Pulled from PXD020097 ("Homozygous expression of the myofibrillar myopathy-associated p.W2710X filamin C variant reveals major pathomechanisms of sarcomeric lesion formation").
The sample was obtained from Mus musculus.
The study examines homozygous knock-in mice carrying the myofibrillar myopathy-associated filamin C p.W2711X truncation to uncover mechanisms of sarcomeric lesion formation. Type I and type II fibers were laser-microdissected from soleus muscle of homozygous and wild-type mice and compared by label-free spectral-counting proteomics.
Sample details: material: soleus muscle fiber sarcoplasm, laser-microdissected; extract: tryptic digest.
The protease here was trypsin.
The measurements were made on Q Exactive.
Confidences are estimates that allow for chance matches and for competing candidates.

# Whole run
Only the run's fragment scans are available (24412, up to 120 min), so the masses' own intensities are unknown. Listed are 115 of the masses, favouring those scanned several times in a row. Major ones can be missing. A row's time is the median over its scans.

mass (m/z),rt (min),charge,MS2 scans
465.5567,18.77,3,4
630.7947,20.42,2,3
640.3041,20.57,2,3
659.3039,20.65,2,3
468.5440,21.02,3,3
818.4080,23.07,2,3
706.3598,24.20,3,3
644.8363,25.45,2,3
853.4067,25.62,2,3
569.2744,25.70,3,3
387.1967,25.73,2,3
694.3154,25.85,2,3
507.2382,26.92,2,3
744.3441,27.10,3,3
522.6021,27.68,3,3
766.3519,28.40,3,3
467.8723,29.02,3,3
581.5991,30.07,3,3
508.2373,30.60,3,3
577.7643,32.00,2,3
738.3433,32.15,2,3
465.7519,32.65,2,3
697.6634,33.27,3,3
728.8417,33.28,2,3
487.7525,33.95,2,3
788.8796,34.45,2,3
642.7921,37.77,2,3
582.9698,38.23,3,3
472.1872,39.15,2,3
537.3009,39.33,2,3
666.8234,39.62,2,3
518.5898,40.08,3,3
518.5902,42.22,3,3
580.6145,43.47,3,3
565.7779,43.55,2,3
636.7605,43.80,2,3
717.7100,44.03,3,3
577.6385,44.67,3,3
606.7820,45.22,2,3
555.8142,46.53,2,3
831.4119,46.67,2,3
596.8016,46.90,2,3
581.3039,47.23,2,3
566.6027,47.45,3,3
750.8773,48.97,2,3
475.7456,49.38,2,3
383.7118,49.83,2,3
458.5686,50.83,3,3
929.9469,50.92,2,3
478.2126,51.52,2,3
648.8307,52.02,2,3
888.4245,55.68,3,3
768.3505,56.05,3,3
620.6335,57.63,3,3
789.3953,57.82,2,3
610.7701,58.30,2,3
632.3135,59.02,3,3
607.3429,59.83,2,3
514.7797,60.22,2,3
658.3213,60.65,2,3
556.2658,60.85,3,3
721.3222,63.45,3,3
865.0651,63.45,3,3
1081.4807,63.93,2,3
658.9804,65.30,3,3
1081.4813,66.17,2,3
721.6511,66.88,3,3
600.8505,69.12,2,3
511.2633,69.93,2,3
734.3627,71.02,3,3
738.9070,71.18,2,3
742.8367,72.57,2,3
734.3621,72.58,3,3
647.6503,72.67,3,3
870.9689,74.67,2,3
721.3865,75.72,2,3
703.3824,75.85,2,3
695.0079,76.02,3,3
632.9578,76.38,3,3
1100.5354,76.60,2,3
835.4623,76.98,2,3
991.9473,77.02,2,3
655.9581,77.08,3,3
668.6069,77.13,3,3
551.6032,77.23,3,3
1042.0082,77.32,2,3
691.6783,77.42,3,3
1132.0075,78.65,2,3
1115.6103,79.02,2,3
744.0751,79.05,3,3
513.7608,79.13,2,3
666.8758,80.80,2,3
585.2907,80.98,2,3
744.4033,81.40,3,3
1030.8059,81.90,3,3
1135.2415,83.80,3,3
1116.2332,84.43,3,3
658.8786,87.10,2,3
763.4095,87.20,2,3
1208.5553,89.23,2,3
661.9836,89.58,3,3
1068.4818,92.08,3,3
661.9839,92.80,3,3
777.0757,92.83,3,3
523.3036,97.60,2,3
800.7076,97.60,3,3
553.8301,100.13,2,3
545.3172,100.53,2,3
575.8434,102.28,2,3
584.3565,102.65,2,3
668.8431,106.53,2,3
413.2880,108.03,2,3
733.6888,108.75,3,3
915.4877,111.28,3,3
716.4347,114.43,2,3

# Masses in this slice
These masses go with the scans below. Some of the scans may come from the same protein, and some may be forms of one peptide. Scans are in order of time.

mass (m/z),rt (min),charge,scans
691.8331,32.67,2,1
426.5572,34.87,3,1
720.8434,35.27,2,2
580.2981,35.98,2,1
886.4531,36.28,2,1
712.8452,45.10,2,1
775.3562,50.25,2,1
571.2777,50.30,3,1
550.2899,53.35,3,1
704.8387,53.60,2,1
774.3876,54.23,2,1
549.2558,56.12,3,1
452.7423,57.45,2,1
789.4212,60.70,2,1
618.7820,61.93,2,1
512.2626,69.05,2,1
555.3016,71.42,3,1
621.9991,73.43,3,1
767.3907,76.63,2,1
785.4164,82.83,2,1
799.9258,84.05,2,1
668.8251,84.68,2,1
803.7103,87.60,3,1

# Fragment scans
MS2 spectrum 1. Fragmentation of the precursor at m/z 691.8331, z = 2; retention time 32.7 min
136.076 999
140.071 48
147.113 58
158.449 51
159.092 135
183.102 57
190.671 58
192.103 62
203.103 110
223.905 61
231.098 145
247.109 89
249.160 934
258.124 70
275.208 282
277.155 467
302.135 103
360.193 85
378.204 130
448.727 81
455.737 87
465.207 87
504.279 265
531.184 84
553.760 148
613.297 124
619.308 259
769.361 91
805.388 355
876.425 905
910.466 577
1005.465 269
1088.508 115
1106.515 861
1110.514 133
Candidates, best first: {"LYTEAWDNDKK": "99%"}
Protein: Nebulin (Neb, A0A571BF58)
Fragment assignments:
136.076 999 Y immonium
140.071 48 unknown
147.113 58 y1
158.449 51 unknown
159.092 135 W immonium
183.102 57 unknown
190.671 58 unknown
192.103 62 unknown
203.103 110 int(TE-CO)
223.905 61 unknown
231.098 145 int(TE)
247.109 89 unknown
249.160 934 a2
258.124 70 int(AW)
275.208 282 y2
277.155 467 b2
302.135 103 int(TEA)
360.193 85 b3-H2O
378.204 130 b3
448.727 81 unknown
455.737 87 unknown
465.207 87 unknown
504.279 265 y4
531.184 84 int(WDND)
553.760 148 y9(2+)
613.297 124 unknown
619.308 259 y5
769.361 91 unknown
805.388 355 y6
876.425 905 y7
910.466 577 unknown
1005.465 269 y8
1088.508 115 y9-H2O
1106.515 861 y9
1110.514 133 unknown

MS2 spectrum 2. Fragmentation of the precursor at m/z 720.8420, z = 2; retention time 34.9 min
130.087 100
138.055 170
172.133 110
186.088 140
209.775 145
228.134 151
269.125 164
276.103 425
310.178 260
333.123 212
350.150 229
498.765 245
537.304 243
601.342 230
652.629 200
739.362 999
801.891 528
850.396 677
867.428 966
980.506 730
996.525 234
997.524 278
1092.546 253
Candidates, best first: {"NAM[Oxidation]QIQSDNLYK": "99%"}
Protein: Nebulin (Neb, A0A571BF58)
Fragment assignments:
130.087 100 y1-NH3
138.055 170 unknown
172.133 110 unknown
186.088 140 b2
209.775 145 unknown
228.134 151 int(NL)
269.125 164 b3-CH4SO
276.103 425 int(M[Oxidation]Q)
310.178 260 y2
333.123 212 b3
350.150 229 unknown
498.765 245 unknown
537.304 243 y4
601.342 230 unknown
652.629 200 unknown
739.362 999 y6
801.891 528 unknown
850.396 677 y7-NH3
867.428 966 y7
980.506 730 y8
996.525 234 unknown
997.524 278 unknown
1092.546 253 unknown

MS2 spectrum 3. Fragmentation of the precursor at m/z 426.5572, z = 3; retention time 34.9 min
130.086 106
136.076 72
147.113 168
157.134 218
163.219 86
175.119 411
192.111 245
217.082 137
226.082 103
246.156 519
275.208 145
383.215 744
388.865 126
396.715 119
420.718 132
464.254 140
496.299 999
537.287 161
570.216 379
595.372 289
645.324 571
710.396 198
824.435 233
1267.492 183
Candidates, best first: {"LPDQNDVIHAR": "99%"}
Protein: Nebulin (Neb, A0A571BF58)
Fragment assignments:
130.086 106 unknown
136.076 72 unknown
147.113 168 unknown
157.134 218 unknown
163.219 86 unknown
175.119 411 y1
192.111 245 y3(2+)
217.082 137 unknown
226.082 103 unknown
246.156 519 y2
275.208 145 unknown
383.215 744 y3
388.865 126 y10(3+)
396.715 119 unknown
420.718 132 unknown
464.254 140 unknown
496.299 999 y4
537.287 161 unknown
570.216 379 int(PDQND)
595.372 289 y5
645.324 571 unknown
710.396 198 y6
824.435 233 y7
1267.492 183 unknown

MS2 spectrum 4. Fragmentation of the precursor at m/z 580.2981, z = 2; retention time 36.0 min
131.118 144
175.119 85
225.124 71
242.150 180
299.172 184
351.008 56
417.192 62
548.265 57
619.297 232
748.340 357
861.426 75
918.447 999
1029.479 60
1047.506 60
Candidates, best first: {"LQGLEANC[Carbamidomethyl]VR": "99%"}
Protein: Pre-B-cell leukemia transcription factor-interacting protein 1 (Pbxip1, Q3TVI8)
Fragment assignments:
131.118 144 unknown
175.119 85 y1
225.124 71 b2-NH3
242.150 180 b2
299.172 184 b3
351.008 56 unknown
417.192 62 y3-NH3
548.265 57 y4
619.297 232 y5
748.340 357 y6
861.426 75 y7
918.447 999 y8
1029.479 60 y9-NH3
1047.506 60 unknown

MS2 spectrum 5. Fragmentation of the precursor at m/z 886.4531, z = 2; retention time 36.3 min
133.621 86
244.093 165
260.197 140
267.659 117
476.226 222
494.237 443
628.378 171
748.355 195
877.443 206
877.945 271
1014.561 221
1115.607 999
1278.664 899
Candidates, best first: {"ENLHYTTVADRPDIK": "90%"}
Protein: Nebulin (Neb, A0A571BF58)
Fragment assignments:
133.621 86 unknown
244.093 165 b2
260.197 140 y2
267.659 117 unknown
476.226 222 b4-H2O
494.237 443 b4
628.378 171 y5
748.355 195 unknown
877.443 206 precursor-H2O(2+)
877.945 271 precursor-NH3(2+)
1014.561 221 y9
1115.607 999 y10
1278.664 899 y11

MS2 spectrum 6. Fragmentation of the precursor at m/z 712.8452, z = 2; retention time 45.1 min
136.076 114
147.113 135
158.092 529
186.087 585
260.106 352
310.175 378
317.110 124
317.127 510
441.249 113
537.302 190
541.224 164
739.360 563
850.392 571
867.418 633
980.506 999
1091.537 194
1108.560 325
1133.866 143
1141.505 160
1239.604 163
Relative to scan 2, the neutral mass is about 15.99 Da lighter. Shared peaks include scan 2's b2, y2, y4, y6, y7 and y8. Moved by the same mass: that scan's b3 to 317.127.
Candidates, best first: {"NAMQIQSDNLYK": "99%"}
Protein: Nebulin (Neb, A0A571BF58)
Fragment assignments:
136.076 114 Y immonium
147.113 135 y1
158.092 529 a2
186.087 585 b2
260.106 352 int(MQ)
310.175 378 y2
317.110 124 int(SDN)
317.127 510 b3
441.249 113 unknown
537.302 190 y4
541.224 164 unknown
739.360 563 y6
850.392 571 y7-NH3
867.418 633 y7
980.506 999 y8
1091.537 194 y9-NH3
1108.560 325 y9
1133.866 143 unknown
1141.505 160 unknown
1239.604 163 y10

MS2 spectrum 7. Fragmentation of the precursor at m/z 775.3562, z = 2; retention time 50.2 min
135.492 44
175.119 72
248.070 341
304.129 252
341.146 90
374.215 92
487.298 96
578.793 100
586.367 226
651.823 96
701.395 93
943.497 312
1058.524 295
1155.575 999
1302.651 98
Candidates, best first: {"SC[Carbamidomethyl]FPDQNDVIQAR": "99%"}
Protein: Nebulin (Neb, A0A571BF58)
Fragment assignments:
135.492 44 unknown
175.119 72 y1
248.070 341 b2
304.129 252 unknown
341.146 90 int(PDQ)
374.215 92 y3
487.298 96 y4
578.793 100 unknown
586.367 226 y5
651.823 96 y11(2+)
701.395 93 y6
943.497 312 y8
1058.524 295 y9
1155.575 999 y10
1302.651 98 y11

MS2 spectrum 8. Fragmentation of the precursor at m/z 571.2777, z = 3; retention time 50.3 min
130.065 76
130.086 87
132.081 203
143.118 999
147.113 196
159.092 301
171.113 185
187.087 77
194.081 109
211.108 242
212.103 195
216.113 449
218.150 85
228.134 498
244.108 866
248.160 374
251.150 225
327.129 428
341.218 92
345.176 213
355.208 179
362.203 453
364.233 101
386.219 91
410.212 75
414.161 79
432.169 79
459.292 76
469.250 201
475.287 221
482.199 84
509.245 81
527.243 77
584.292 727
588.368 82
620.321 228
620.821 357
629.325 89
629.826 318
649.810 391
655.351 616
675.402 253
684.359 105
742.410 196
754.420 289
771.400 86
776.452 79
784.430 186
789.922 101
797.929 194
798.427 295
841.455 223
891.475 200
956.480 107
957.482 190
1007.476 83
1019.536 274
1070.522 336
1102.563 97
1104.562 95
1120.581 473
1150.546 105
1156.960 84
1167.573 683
Candidates, best first: {"GIGWMPNDSVSVNHAK": "99%"}
Protein: Nebulin (Neb, A0A571BF58)
Fragment assignments:
130.065 76 unknown
130.086 87 y1-NH3
132.081 203 unknown
143.118 999 a2
147.113 196 y1
159.092 301 W immonium
171.113 185 b2
187.087 77 unknown
194.081 109 unknown
211.108 242 unknown
212.103 195 int(PN)
216.113 449 int(GW-CO)
218.150 85 y2
228.134 498 b3
244.108 866 int(GW)
248.160 374 unknown
251.150 225 unknown
327.129 428 int(PND)
341.218 92 unknown
345.176 213 unknown
355.208 179 y3
362.203 453 unknown
364.233 101 unknown
386.219 91 unknown
410.212 75 unknown
414.161 79 int(PNDS)
432.169 79 unknown
459.292 76 unknown
469.250 201 y4
475.287 221 unknown
482.199 84 unknown
509.245 81 unknown
527.243 77 b5-H2O
584.292 727 y11(2+)
588.368 82 unknown
620.321 228 unknown
620.821 357 unknown
629.325 89 unknown
629.826 318 unknown
649.810 391 y12(2+)
655.351 616 y6
675.402 253 unknown
684.359 105 unknown
742.410 196 unknown
754.420 289 y7
771.400 86 unknown
776.452 79 unknown
784.430 186 unknown
789.922 101 unknown
797.929 194 unknown
798.427 295 unknown
841.455 223 y8
891.475 200 unknown
956.480 107 y9
957.482 190 unknown
1007.476 83 unknown
1019.536 274 unknown
1070.522 336 y10
1102.563 97 unknown
1104.562 95 unknown
1120.581 473 unknown
1150.546 105 y11-NH3
1156.960 84 unknown
1167.573 683 y11

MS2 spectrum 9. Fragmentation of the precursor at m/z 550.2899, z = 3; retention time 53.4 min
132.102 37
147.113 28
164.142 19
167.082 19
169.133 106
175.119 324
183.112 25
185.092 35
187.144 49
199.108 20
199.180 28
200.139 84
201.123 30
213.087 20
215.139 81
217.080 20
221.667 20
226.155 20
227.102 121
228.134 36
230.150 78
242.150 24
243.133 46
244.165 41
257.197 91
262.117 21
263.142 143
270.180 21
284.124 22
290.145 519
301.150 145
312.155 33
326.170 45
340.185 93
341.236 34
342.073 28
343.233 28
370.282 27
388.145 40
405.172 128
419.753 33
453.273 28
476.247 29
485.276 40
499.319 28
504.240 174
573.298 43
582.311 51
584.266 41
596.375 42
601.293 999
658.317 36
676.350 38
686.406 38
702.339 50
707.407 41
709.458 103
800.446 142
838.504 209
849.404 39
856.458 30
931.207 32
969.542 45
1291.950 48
Candidates, best first: {"TKIETLNFTPVDDR": "99%"}
Protein: Nebulin (Neb, A0A571BF58)
Fragment assignments:
132.102 37 unknown
147.113 28 unknown
164.142 19 unknown
167.082 19 unknown
169.133 106 unknown
175.119 324 y1
183.112 25 unknown
185.092 35 unknown
187.144 49 int(TL-CO)
199.108 20 int(TP)
199.180 28 unknown
200.139 84 int(LN-CO)
201.123 30 unknown
213.087 20 unknown
215.139 81 int(TL)
217.080 20 unknown
221.667 20 unknown
226.155 20 unknown
227.102 121 unknown
228.134 36 int(LN)
230.150 78 b2
242.150 24 unknown
243.133 46 int(IE)
244.165 41 unknown
257.197 91 unknown
262.117 21 int(NF)
263.142 143 unknown
270.180 21 unknown
284.124 22 unknown
290.145 519 y2
301.150 145 y5(2+)
312.155 33 int(PVD)
326.170 45 unknown
340.185 93 unknown
341.236 34 unknown
342.073 28 unknown
343.233 28 b3
370.282 27 unknown
388.145 40 y3-NH3
405.172 128 y3
419.753 33 unknown
453.273 28 unknown
476.247 29 int(TLNF)
485.276 40 unknown
499.319 28 unknown
504.240 174 y4
573.298 43 unknown
582.311 51 unknown
584.266 41 y5-NH3
596.375 42 unknown
601.293 999 y5
658.317 36 unknown
676.350 38 unknown
686.406 38 b6
702.339 50 y6
707.407 41 unknown
709.458 103 unknown
800.446 142 b7
838.504 209 unknown
849.404 39 y7
856.458 30 unknown
931.207 32 unknown
969.542 45 unknown
1291.950 48 unknown

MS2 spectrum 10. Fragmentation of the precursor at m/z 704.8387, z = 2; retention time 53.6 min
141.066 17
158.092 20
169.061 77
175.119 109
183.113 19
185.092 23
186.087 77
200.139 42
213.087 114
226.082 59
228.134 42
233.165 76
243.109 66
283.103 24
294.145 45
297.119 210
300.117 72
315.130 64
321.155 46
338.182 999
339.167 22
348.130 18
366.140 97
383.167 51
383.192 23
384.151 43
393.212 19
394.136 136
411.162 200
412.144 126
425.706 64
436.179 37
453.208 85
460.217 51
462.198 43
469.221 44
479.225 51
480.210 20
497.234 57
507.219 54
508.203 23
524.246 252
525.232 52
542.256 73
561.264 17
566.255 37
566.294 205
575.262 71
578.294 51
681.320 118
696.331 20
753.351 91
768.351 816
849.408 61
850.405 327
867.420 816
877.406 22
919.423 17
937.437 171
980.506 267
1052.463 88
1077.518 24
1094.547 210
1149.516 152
Candidates, best first: {"EGQNLVSDIDYR": "99%"}
Protein: Nebulin (Neb, A0A571BF58)
Fragment assignments:
141.066 17 unknown
158.092 20 y1-NH3
169.061 77 b2-H2O
175.119 109 y1
183.113 19 unknown
185.092 23 unknown
186.087 77 int(GQ)
200.139 42 int(NL-CO)
213.087 114 unknown
226.082 59 unknown
228.134 42 int(NL)
233.165 76 unknown
243.109 66 int(QN)
283.103 24 unknown
294.145 45 unknown
297.119 210 b3-H2O
300.117 72 unknown
315.130 64 b3
321.155 46 y2-NH3
338.182 999 y2
339.167 22 unknown
348.130 18 unknown
366.140 97 unknown
383.167 51 unknown
383.192 23 unknown
384.151 43 unknown
393.212 19 unknown
394.136 136 unknown
411.162 200 b4-H2O
412.144 126 b4-NH3
425.706 64 unknown
436.179 37 y3-NH3
453.208 85 y3
460.217 51 unknown
462.198 43 unknown
469.221 44 unknown
479.225 51 unknown
480.210 20 unknown
497.234 57 unknown
507.219 54 unknown
508.203 23 unknown
524.246 252 b5-H2O
525.232 52 b5-NH3
542.256 73 b5
561.264 17 unknown
566.255 37 unknown
566.294 205 y4
575.262 71 unknown
578.294 51 unknown
681.320 118 y5
696.331 20 precursor-NH3(2+)
753.351 91 unknown
768.351 816 y6
849.408 61 y7-H2O
850.405 327 unknown
867.420 816 y7
877.406 22 unknown
919.423 17 unknown
937.437 171 unknown
980.506 267 y8
1052.463 88 unknown
1077.518 24 y9-NH3
1094.547 210 y9
1149.516 152 unknown

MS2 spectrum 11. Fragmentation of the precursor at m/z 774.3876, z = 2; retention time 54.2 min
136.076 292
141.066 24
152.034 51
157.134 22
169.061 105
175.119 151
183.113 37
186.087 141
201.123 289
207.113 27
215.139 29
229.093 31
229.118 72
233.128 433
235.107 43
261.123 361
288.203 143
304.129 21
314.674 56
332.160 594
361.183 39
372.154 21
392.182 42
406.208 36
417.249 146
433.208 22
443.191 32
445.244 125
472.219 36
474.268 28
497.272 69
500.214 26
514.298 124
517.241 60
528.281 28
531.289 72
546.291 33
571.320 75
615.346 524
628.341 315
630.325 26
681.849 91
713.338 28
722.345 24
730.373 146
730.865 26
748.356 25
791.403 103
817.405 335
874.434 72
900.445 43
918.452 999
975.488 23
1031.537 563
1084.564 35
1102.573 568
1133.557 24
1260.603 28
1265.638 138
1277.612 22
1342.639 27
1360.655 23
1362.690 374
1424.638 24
Candidates, best first: {"GQPYAITSDTPELR": "99%"}
Protein: Nebulin (Neb, A0A571BF58)
Fragment assignments:
136.076 292 Y immonium
141.066 24 unknown
152.034 51 unknown
157.134 22 unknown
169.061 105 b2-NH3
175.119 151 y1
183.113 37 unknown
186.087 141 b2
201.123 289 unknown
207.113 27 int(YA-CO)
215.139 29 int(IT)
229.093 31 unknown
229.118 72 unknown
233.128 433 int(PY-CO)
235.107 43 int(YA)
261.123 361 int(PY)
288.203 143 y2
304.129 21 unknown
314.674 56 unknown
332.160 594 int(PYA)
361.183 39 unknown
372.154 21 unknown
392.182 42 unknown
406.208 36 unknown
417.249 146 y3
433.208 22 unknown
443.191 32 unknown
445.244 125 int(PYAI)
472.219 36 unknown
474.268 28 unknown
497.272 69 y4-NH3
500.214 26 b5-NH3
514.298 124 y4
517.241 60 b5
528.281 28 unknown
531.289 72 unknown
546.291 33 int(PYAIT)
571.320 75 unknown
615.346 524 y5
628.341 315 unknown
630.325 26 b6
681.849 91 y12(2+)
713.338 28 unknown
722.345 24 unknown
730.373 146 y6
730.865 26 unknown
748.356 25 unknown
791.403 103 unknown
817.405 335 y7
874.434 72 unknown
900.445 43 y8-H2O
918.452 999 y8
975.488 23 unknown
1031.537 563 y9
1084.564 35 y10-H2O
1102.573 568 y10
1133.557 24 unknown
1260.603 28 unknown
1265.638 138 y11
1277.612 22 unknown
1342.639 27 unknown
1360.655 23 unknown
1362.690 374 y12
1424.638 24 unknown

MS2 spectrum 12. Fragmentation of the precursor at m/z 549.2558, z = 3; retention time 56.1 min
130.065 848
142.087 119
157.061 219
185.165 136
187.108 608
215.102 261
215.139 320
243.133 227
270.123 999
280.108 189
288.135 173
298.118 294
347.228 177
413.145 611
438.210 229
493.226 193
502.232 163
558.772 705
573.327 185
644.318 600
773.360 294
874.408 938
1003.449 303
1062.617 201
Candidates, best first: {"EWDVLETEC[Carbamidomethyl]HSLK": "99%"}
Protein: Sarcolemmal membrane-associated protein (Slmap, Q3URD3)
Fragment assignments:
130.065 848 unknown
142.087 119 unknown
157.061 219 unknown
185.165 136 unknown
187.108 608 int(DV-CO)
215.102 261 int(DV)
215.139 320 int(LE-CO)
243.133 227 int(LE)
270.123 999 unknown
280.108 189 unknown
288.135 173 a2
298.118 294 b2-H2O
347.228 177 y3
413.145 611 b3-H2O
438.210 229 unknown
493.226 193 y8-H2O(2+)
502.232 163 y8(2+)
558.772 705 y9(2+)
573.327 185 unknown
644.318 600 y5
773.360 294 y6
874.408 938 y7
1003.449 303 y8
1062.617 201 unknown

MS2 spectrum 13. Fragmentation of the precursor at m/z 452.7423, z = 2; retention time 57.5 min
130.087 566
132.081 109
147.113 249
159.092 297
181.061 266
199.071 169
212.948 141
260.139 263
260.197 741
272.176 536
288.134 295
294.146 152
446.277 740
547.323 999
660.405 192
Candidates, best first: {"EDLTWLK": "99%"}
Protein: Nebulin (Neb, A0A571BF58)
Fragment assignments:
130.087 566 y1-NH3
132.081 109 unknown
147.113 249 y1
159.092 297 W immonium
181.061 266 unknown
199.071 169 unknown
212.948 141 unknown
260.139 263 int(TW-CO)
260.197 741 y2
272.176 536 unknown
288.134 295 int(TW)
294.146 152 unknown
446.277 740 y3
547.323 999 y4
660.405 192 y5

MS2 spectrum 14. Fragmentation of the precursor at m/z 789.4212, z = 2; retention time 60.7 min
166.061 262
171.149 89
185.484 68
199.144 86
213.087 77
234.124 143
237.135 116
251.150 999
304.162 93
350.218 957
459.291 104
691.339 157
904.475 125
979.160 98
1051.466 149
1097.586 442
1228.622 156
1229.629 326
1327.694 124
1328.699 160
Candidates, best first: {"IHVMPDTPDILQAK": "90%"}
Protein: Nebulin (Neb, A0A571BF58)
Fragment assignments:
166.061 262 unknown
171.149 89 unknown
185.484 68 unknown
199.144 86 unknown
213.087 77 int(PD)
234.124 143 unknown
237.135 116 int(HV)
251.150 999 b2
304.162 93 unknown
350.218 957 b3
459.291 104 y4
691.339 157 unknown
904.475 125 unknown
979.160 98 unknown
1051.466 149 unknown
1097.586 442 y10
1228.622 156 y11
1229.629 326 unknown
1327.694 124 y12
1328.699 160 y12 13C

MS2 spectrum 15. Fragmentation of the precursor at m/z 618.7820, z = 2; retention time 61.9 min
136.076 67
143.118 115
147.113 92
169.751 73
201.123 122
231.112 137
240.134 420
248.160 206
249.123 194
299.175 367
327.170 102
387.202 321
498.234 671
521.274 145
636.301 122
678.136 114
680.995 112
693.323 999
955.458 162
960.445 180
Candidates, best first: unknown

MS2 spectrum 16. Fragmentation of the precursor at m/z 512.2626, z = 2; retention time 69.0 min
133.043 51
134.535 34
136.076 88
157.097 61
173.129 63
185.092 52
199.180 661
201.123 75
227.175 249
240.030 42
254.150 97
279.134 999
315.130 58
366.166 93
Candidates, best first: {"LILSAC[Carbamidomethyl]SPY": "65%"}
Protein: Kelch-like protein 41 (Klhl41, A2AUC9), if the peptide is right
Fragment assignments:
133.043 51 C(cam) immonium
134.535 34 unknown
136.076 88 Y immonium
157.097 61 int(SP-CO)
173.129 63 int(LS-CO)
185.092 52 int(SP)
199.180 661 a2
201.123 75 int(LS)
227.175 249 b2
240.030 42 unknown
254.150 97 unknown
279.134 999 y2
315.130 58 unknown
366.166 93 y3

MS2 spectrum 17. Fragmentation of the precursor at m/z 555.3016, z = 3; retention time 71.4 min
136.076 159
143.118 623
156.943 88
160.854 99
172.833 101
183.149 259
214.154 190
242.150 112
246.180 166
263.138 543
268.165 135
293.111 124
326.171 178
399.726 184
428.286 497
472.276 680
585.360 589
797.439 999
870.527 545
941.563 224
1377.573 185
Candidates, best first: {"EAIGQGTPIPDLPEVK": "90%"}
Protein: Nebulin (Neb, A0A571BF58)
Fragment assignments:
136.076 159 unknown
143.118 623 unknown
156.943 88 unknown
160.854 99 unknown
172.833 101 unknown
183.149 259 unknown
214.154 190 unknown
242.150 112 int(AIG)
246.180 166 y2
263.138 543 unknown
268.165 135 unknown
293.111 124 unknown
326.171 178 int(IPD)
399.726 184 unknown
428.286 497 unknown
472.276 680 y4
585.360 589 y5
797.439 999 y7
870.527 545 unknown
941.563 224 unknown
1377.573 185 unknown

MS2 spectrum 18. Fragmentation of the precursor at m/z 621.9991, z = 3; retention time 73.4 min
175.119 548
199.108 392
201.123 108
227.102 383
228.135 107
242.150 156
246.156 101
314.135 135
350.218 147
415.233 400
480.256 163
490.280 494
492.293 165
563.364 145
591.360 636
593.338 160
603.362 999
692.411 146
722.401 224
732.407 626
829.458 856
Candidates, best first: {"IQIHVMPDTPEIMLAR": "99%"}
Protein: Nebulin (Neb, A0A571BF58)
Fragment assignments:
175.119 548 y1
199.108 392 int(TP)
201.123 108 unknown
227.102 383 int(PE)
228.135 107 unknown
242.150 156 b2
246.156 101 y2
314.135 135 int(PDT)
350.218 147 int(IHV)
415.233 400 y7(2+)
480.256 163 unknown
490.280 494 y4
492.293 165 b4
563.364 145 a5
591.360 636 b5
593.338 160 unknown
603.362 999 y5
692.411 146 unknown
722.401 224 b6
732.407 626 y6
829.458 856 y7

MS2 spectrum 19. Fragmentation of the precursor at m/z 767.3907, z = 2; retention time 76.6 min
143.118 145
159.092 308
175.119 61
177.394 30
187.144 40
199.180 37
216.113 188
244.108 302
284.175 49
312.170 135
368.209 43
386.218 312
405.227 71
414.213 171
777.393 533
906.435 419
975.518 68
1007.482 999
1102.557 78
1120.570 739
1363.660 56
Candidates, best first: {"GIGWLTEGSVEVMR": "99%"}
Protein: Nebulin (Neb, A0A571BF58)
Fragment assignments:
143.118 145 a2
159.092 308 W immonium
175.119 61 y1
177.394 30 unknown
187.144 40 unknown
199.180 37 unknown
216.113 188 int(GW-CO)
244.108 302 int(GW)
284.175 49 unknown
312.170 135 unknown
368.209 43 unknown
386.218 312 a4
405.227 71 y3
414.213 171 b4
777.393 533 y7
906.435 419 y8
975.518 68 unknown
1007.482 999 y9
1102.557 78 y10-H2O
1120.570 739 y10
1363.660 56 y12

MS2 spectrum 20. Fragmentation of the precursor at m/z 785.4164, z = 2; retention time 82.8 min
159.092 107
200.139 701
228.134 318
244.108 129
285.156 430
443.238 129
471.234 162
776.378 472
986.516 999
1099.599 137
Candidates, best first: {"[Carbamidomethyl]-GIGWIPIGSLDQEK": "40%"}
Protein: Nebulin (Neb, A0A571BF58), if the peptide is right
Fragment assignments:
159.092 107 W immonium
200.139 701 a2
228.134 318 b2
244.108 129 int(GW)
285.156 430 b3
443.238 129 a4
471.234 162 b4
776.378 472 y7
986.516 999 y9
1099.599 137 y10

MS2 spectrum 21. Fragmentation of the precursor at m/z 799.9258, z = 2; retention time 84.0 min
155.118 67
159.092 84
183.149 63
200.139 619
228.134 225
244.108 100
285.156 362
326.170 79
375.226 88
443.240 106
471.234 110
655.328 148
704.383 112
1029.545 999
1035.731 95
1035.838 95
Candidates, best first: {"[Carbamidomethyl]-GIGWVPIDSLEVEK": "40%"}
Protein: Nebulin (Neb, A0A571BF58), if the peptide is right
Fragment assignments:
155.118 67 unknown
159.092 84 W immonium
183.149 63 unknown
200.139 619 a2
228.134 225 b2
244.108 100 int(GW)
285.156 362 b3
326.170 79 int(PID)
375.226 88 y3
443.240 106 a4
471.234 110 b4
655.328 148 int(PIDSLE)
704.383 112 y6
1029.545 999 y9
1035.731 95 unknown
1035.838 95 unknown

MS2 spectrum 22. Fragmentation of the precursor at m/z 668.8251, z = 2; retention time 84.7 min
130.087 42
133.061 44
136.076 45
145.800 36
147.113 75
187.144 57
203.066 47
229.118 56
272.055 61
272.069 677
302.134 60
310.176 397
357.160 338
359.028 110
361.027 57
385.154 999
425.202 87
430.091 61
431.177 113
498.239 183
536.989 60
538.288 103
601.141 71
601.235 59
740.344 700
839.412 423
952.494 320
Candidates, best first: {"C[Carbamidomethyl]Q[Ammonia-loss]ILVSDIDYK": "75%"}
Protein: Nebulin (Neb, A0A571BF58), if the peptide is right
Fragment assignments:
130.087 42 y1-NH3
133.061 44 unknown
136.076 45 Y immonium
145.800 36 unknown
147.113 75 y1
187.144 57 unknown
203.066 47 int(SD)
229.118 56 int(DI)
272.055 61 unknown
272.069 677 b2
302.134 60 int(VSD)
310.176 397 y2
357.160 338 a3
359.028 110 unknown
361.027 57 unknown
385.154 999 b3
425.202 87 y3
430.091 61 unknown
431.177 113 int(SDID)
498.239 183 b4
536.989 60 unknown
538.288 103 y4
601.141 71 unknown
601.235 59 unknown
740.344 700 y6
839.412 423 y7
952.494 320 y8

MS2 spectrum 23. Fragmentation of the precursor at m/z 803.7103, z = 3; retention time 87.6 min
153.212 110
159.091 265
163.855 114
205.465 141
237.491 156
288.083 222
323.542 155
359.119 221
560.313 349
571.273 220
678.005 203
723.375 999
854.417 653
Candidates, best first: {"DGDAIVNAQAIDEGWMYGTVQR": "90%"}
Protein: Nebulin (Neb, A0A571BF58)
Fragment assignments:
153.212 110 unknown
159.091 265 W immonium
163.855 114 unknown
205.465 141 unknown
237.491 156 unknown
288.083 222 b3
323.542 155 unknown
359.119 221 b4
560.313 349 y5
571.273 220 b6
678.005 203 unknown
723.375 999 y6
854.417 653 y7

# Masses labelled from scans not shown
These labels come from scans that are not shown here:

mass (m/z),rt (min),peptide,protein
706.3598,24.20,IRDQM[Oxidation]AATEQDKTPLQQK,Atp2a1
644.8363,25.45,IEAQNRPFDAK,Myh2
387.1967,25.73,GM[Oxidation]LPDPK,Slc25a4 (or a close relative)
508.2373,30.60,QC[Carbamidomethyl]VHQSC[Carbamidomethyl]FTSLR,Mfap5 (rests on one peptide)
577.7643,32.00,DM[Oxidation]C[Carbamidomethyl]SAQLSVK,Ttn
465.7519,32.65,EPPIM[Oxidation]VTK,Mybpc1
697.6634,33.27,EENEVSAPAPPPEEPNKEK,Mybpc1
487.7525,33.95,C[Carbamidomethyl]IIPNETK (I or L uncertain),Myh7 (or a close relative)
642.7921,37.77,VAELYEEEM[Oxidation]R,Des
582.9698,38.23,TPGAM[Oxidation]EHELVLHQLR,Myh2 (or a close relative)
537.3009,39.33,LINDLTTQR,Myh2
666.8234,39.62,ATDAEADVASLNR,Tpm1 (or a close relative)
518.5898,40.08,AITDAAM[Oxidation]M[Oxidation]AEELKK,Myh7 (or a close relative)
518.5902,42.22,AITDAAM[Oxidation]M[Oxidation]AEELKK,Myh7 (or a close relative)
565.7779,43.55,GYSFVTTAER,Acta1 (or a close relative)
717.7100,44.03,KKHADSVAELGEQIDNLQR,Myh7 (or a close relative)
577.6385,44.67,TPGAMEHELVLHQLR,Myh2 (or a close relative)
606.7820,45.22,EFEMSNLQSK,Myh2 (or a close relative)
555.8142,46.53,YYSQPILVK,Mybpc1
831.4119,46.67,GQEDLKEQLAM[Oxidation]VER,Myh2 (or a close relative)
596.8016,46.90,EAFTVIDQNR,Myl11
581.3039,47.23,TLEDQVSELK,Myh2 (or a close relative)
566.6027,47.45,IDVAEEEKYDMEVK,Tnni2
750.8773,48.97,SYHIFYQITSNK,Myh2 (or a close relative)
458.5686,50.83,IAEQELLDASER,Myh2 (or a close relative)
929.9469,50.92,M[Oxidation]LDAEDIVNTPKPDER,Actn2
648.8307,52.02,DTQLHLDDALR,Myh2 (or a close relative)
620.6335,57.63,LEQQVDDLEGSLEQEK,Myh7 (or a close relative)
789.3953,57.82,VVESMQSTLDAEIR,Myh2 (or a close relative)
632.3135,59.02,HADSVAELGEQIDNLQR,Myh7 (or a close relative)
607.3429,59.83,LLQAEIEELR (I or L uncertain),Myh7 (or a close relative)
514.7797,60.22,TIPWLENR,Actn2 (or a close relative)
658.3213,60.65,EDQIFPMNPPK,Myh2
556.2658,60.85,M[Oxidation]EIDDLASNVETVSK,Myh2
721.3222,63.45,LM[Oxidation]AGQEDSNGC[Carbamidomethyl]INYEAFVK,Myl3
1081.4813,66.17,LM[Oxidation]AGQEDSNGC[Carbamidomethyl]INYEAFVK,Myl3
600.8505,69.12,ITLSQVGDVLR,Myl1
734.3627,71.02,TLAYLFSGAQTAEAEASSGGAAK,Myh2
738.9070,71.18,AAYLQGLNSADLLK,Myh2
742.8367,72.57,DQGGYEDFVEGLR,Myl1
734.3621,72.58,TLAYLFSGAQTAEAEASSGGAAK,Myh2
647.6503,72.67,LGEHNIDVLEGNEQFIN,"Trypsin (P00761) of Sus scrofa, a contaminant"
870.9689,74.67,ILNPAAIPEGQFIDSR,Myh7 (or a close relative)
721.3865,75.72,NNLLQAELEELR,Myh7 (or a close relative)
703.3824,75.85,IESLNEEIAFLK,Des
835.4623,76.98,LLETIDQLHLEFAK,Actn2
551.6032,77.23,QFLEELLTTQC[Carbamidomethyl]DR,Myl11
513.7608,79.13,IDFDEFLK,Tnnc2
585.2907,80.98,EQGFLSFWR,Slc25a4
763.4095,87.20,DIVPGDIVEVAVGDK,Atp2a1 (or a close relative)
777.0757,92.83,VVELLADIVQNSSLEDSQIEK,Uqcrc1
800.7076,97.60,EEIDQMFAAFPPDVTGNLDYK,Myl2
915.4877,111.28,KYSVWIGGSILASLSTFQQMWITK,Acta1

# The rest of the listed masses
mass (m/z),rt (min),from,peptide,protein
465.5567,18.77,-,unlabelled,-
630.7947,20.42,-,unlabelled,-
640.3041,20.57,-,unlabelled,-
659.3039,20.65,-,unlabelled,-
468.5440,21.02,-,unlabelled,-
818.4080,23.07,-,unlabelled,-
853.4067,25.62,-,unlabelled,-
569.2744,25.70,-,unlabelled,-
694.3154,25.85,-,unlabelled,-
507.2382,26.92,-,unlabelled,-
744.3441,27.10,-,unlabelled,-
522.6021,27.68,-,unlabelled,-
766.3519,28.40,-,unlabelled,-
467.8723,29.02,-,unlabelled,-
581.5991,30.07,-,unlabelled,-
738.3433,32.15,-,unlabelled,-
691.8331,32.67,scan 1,LYTEAWDNDKK,Neb
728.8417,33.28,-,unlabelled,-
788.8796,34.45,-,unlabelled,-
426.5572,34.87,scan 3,LPDQNDVIHAR,Neb
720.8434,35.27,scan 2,NAM[Oxidation]QIQSDNLYK,Neb
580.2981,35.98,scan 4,LQGLEANC[Carbamidomethyl]VR,Pbxip1
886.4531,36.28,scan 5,ENLHYTTVADRPDIK,Neb
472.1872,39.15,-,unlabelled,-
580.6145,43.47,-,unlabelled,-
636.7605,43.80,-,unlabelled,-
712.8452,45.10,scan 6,NAMQIQSDNLYK,Neb
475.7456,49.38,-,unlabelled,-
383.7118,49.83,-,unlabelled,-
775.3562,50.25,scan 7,SC[Carbamidomethyl]FPDQNDVIQAR,Neb
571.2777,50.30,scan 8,GIGWMPNDSVSVNHAK,Neb
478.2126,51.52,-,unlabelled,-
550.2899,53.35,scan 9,TKIETLNFTPVDDR,Neb
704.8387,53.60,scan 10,EGQNLVSDIDYR,Neb
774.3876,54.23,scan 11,GQPYAITSDTPELR,Neb
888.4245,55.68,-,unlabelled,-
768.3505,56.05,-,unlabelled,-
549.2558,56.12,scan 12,EWDVLETEC[Carbamidomethyl]HSLK,Slmap
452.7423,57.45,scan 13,EDLTWLK,Neb
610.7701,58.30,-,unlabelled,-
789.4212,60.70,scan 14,IHVMPDTPDILQAK,Neb
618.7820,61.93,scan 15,unlabelled,-
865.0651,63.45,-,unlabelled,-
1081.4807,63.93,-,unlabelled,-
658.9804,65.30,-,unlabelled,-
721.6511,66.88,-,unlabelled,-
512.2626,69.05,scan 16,LILSAC[Carbamidomethyl]SPY (uncertain),"Klhl41, if the peptide is right"
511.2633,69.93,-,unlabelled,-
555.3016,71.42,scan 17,EAIGQGTPIPDLPEVK,Neb
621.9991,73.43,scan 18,IQIHVMPDTPEIMLAR,Neb
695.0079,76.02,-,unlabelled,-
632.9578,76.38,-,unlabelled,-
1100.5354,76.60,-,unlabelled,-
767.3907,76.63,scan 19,GIGWLTEGSVEVMR,Neb
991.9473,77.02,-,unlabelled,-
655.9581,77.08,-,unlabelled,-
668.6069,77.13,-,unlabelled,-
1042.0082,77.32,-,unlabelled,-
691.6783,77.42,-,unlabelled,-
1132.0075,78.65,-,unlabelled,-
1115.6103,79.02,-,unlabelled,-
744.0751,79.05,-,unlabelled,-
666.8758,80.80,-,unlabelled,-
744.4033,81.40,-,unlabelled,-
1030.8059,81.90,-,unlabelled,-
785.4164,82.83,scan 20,[Carbamidomethyl]-GIGWIPIGSLDQEK (only a guess),"Neb, if the peptide is right"
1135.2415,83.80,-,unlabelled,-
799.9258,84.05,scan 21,[Carbamidomethyl]-GIGWVPIDSLEVEK (only a guess),"Neb, if the peptide is right"
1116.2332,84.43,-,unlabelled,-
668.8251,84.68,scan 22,C[Carbamidomethyl]Q[Ammonia-loss]ILVSDIDYK (uncertain),"Neb, if the peptide is right"
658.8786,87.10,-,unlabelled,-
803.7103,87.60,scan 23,DGDAIVNAQAIDEGWMYGTVQR,Neb
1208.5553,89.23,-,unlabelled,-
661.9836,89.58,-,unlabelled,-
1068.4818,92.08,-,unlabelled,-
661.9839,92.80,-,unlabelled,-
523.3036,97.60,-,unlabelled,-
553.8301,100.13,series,"likely an ethoxylated polymer, one of a series with steps of C2H4O",-
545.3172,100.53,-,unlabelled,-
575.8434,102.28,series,"likely an ethoxylated polymer, one of a series with steps of C2H4O",-
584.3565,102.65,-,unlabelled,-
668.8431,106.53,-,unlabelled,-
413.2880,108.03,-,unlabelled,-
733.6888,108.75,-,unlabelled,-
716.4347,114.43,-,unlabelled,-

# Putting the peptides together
- Scans 1, 2, 3, 5, 6, 7, 8, 9, 10, 11, 13, 14, 17, 18, 19 and 23: 15 peptides of Nebulin (Neb, A0A571BF58). These scans cover residues 105-118, 1665-1676, 2243-2256, 2629-2639, 3213-3228, 3689-3699, 4360-4373, 4571-4583, 4845-4860, 4873-4886, 5037-5048, 6062-6068, 6491-6505, 6946-6961 and 7487-7508 of its 7523 residues. Scans 20, 21 and 22 may belong here too.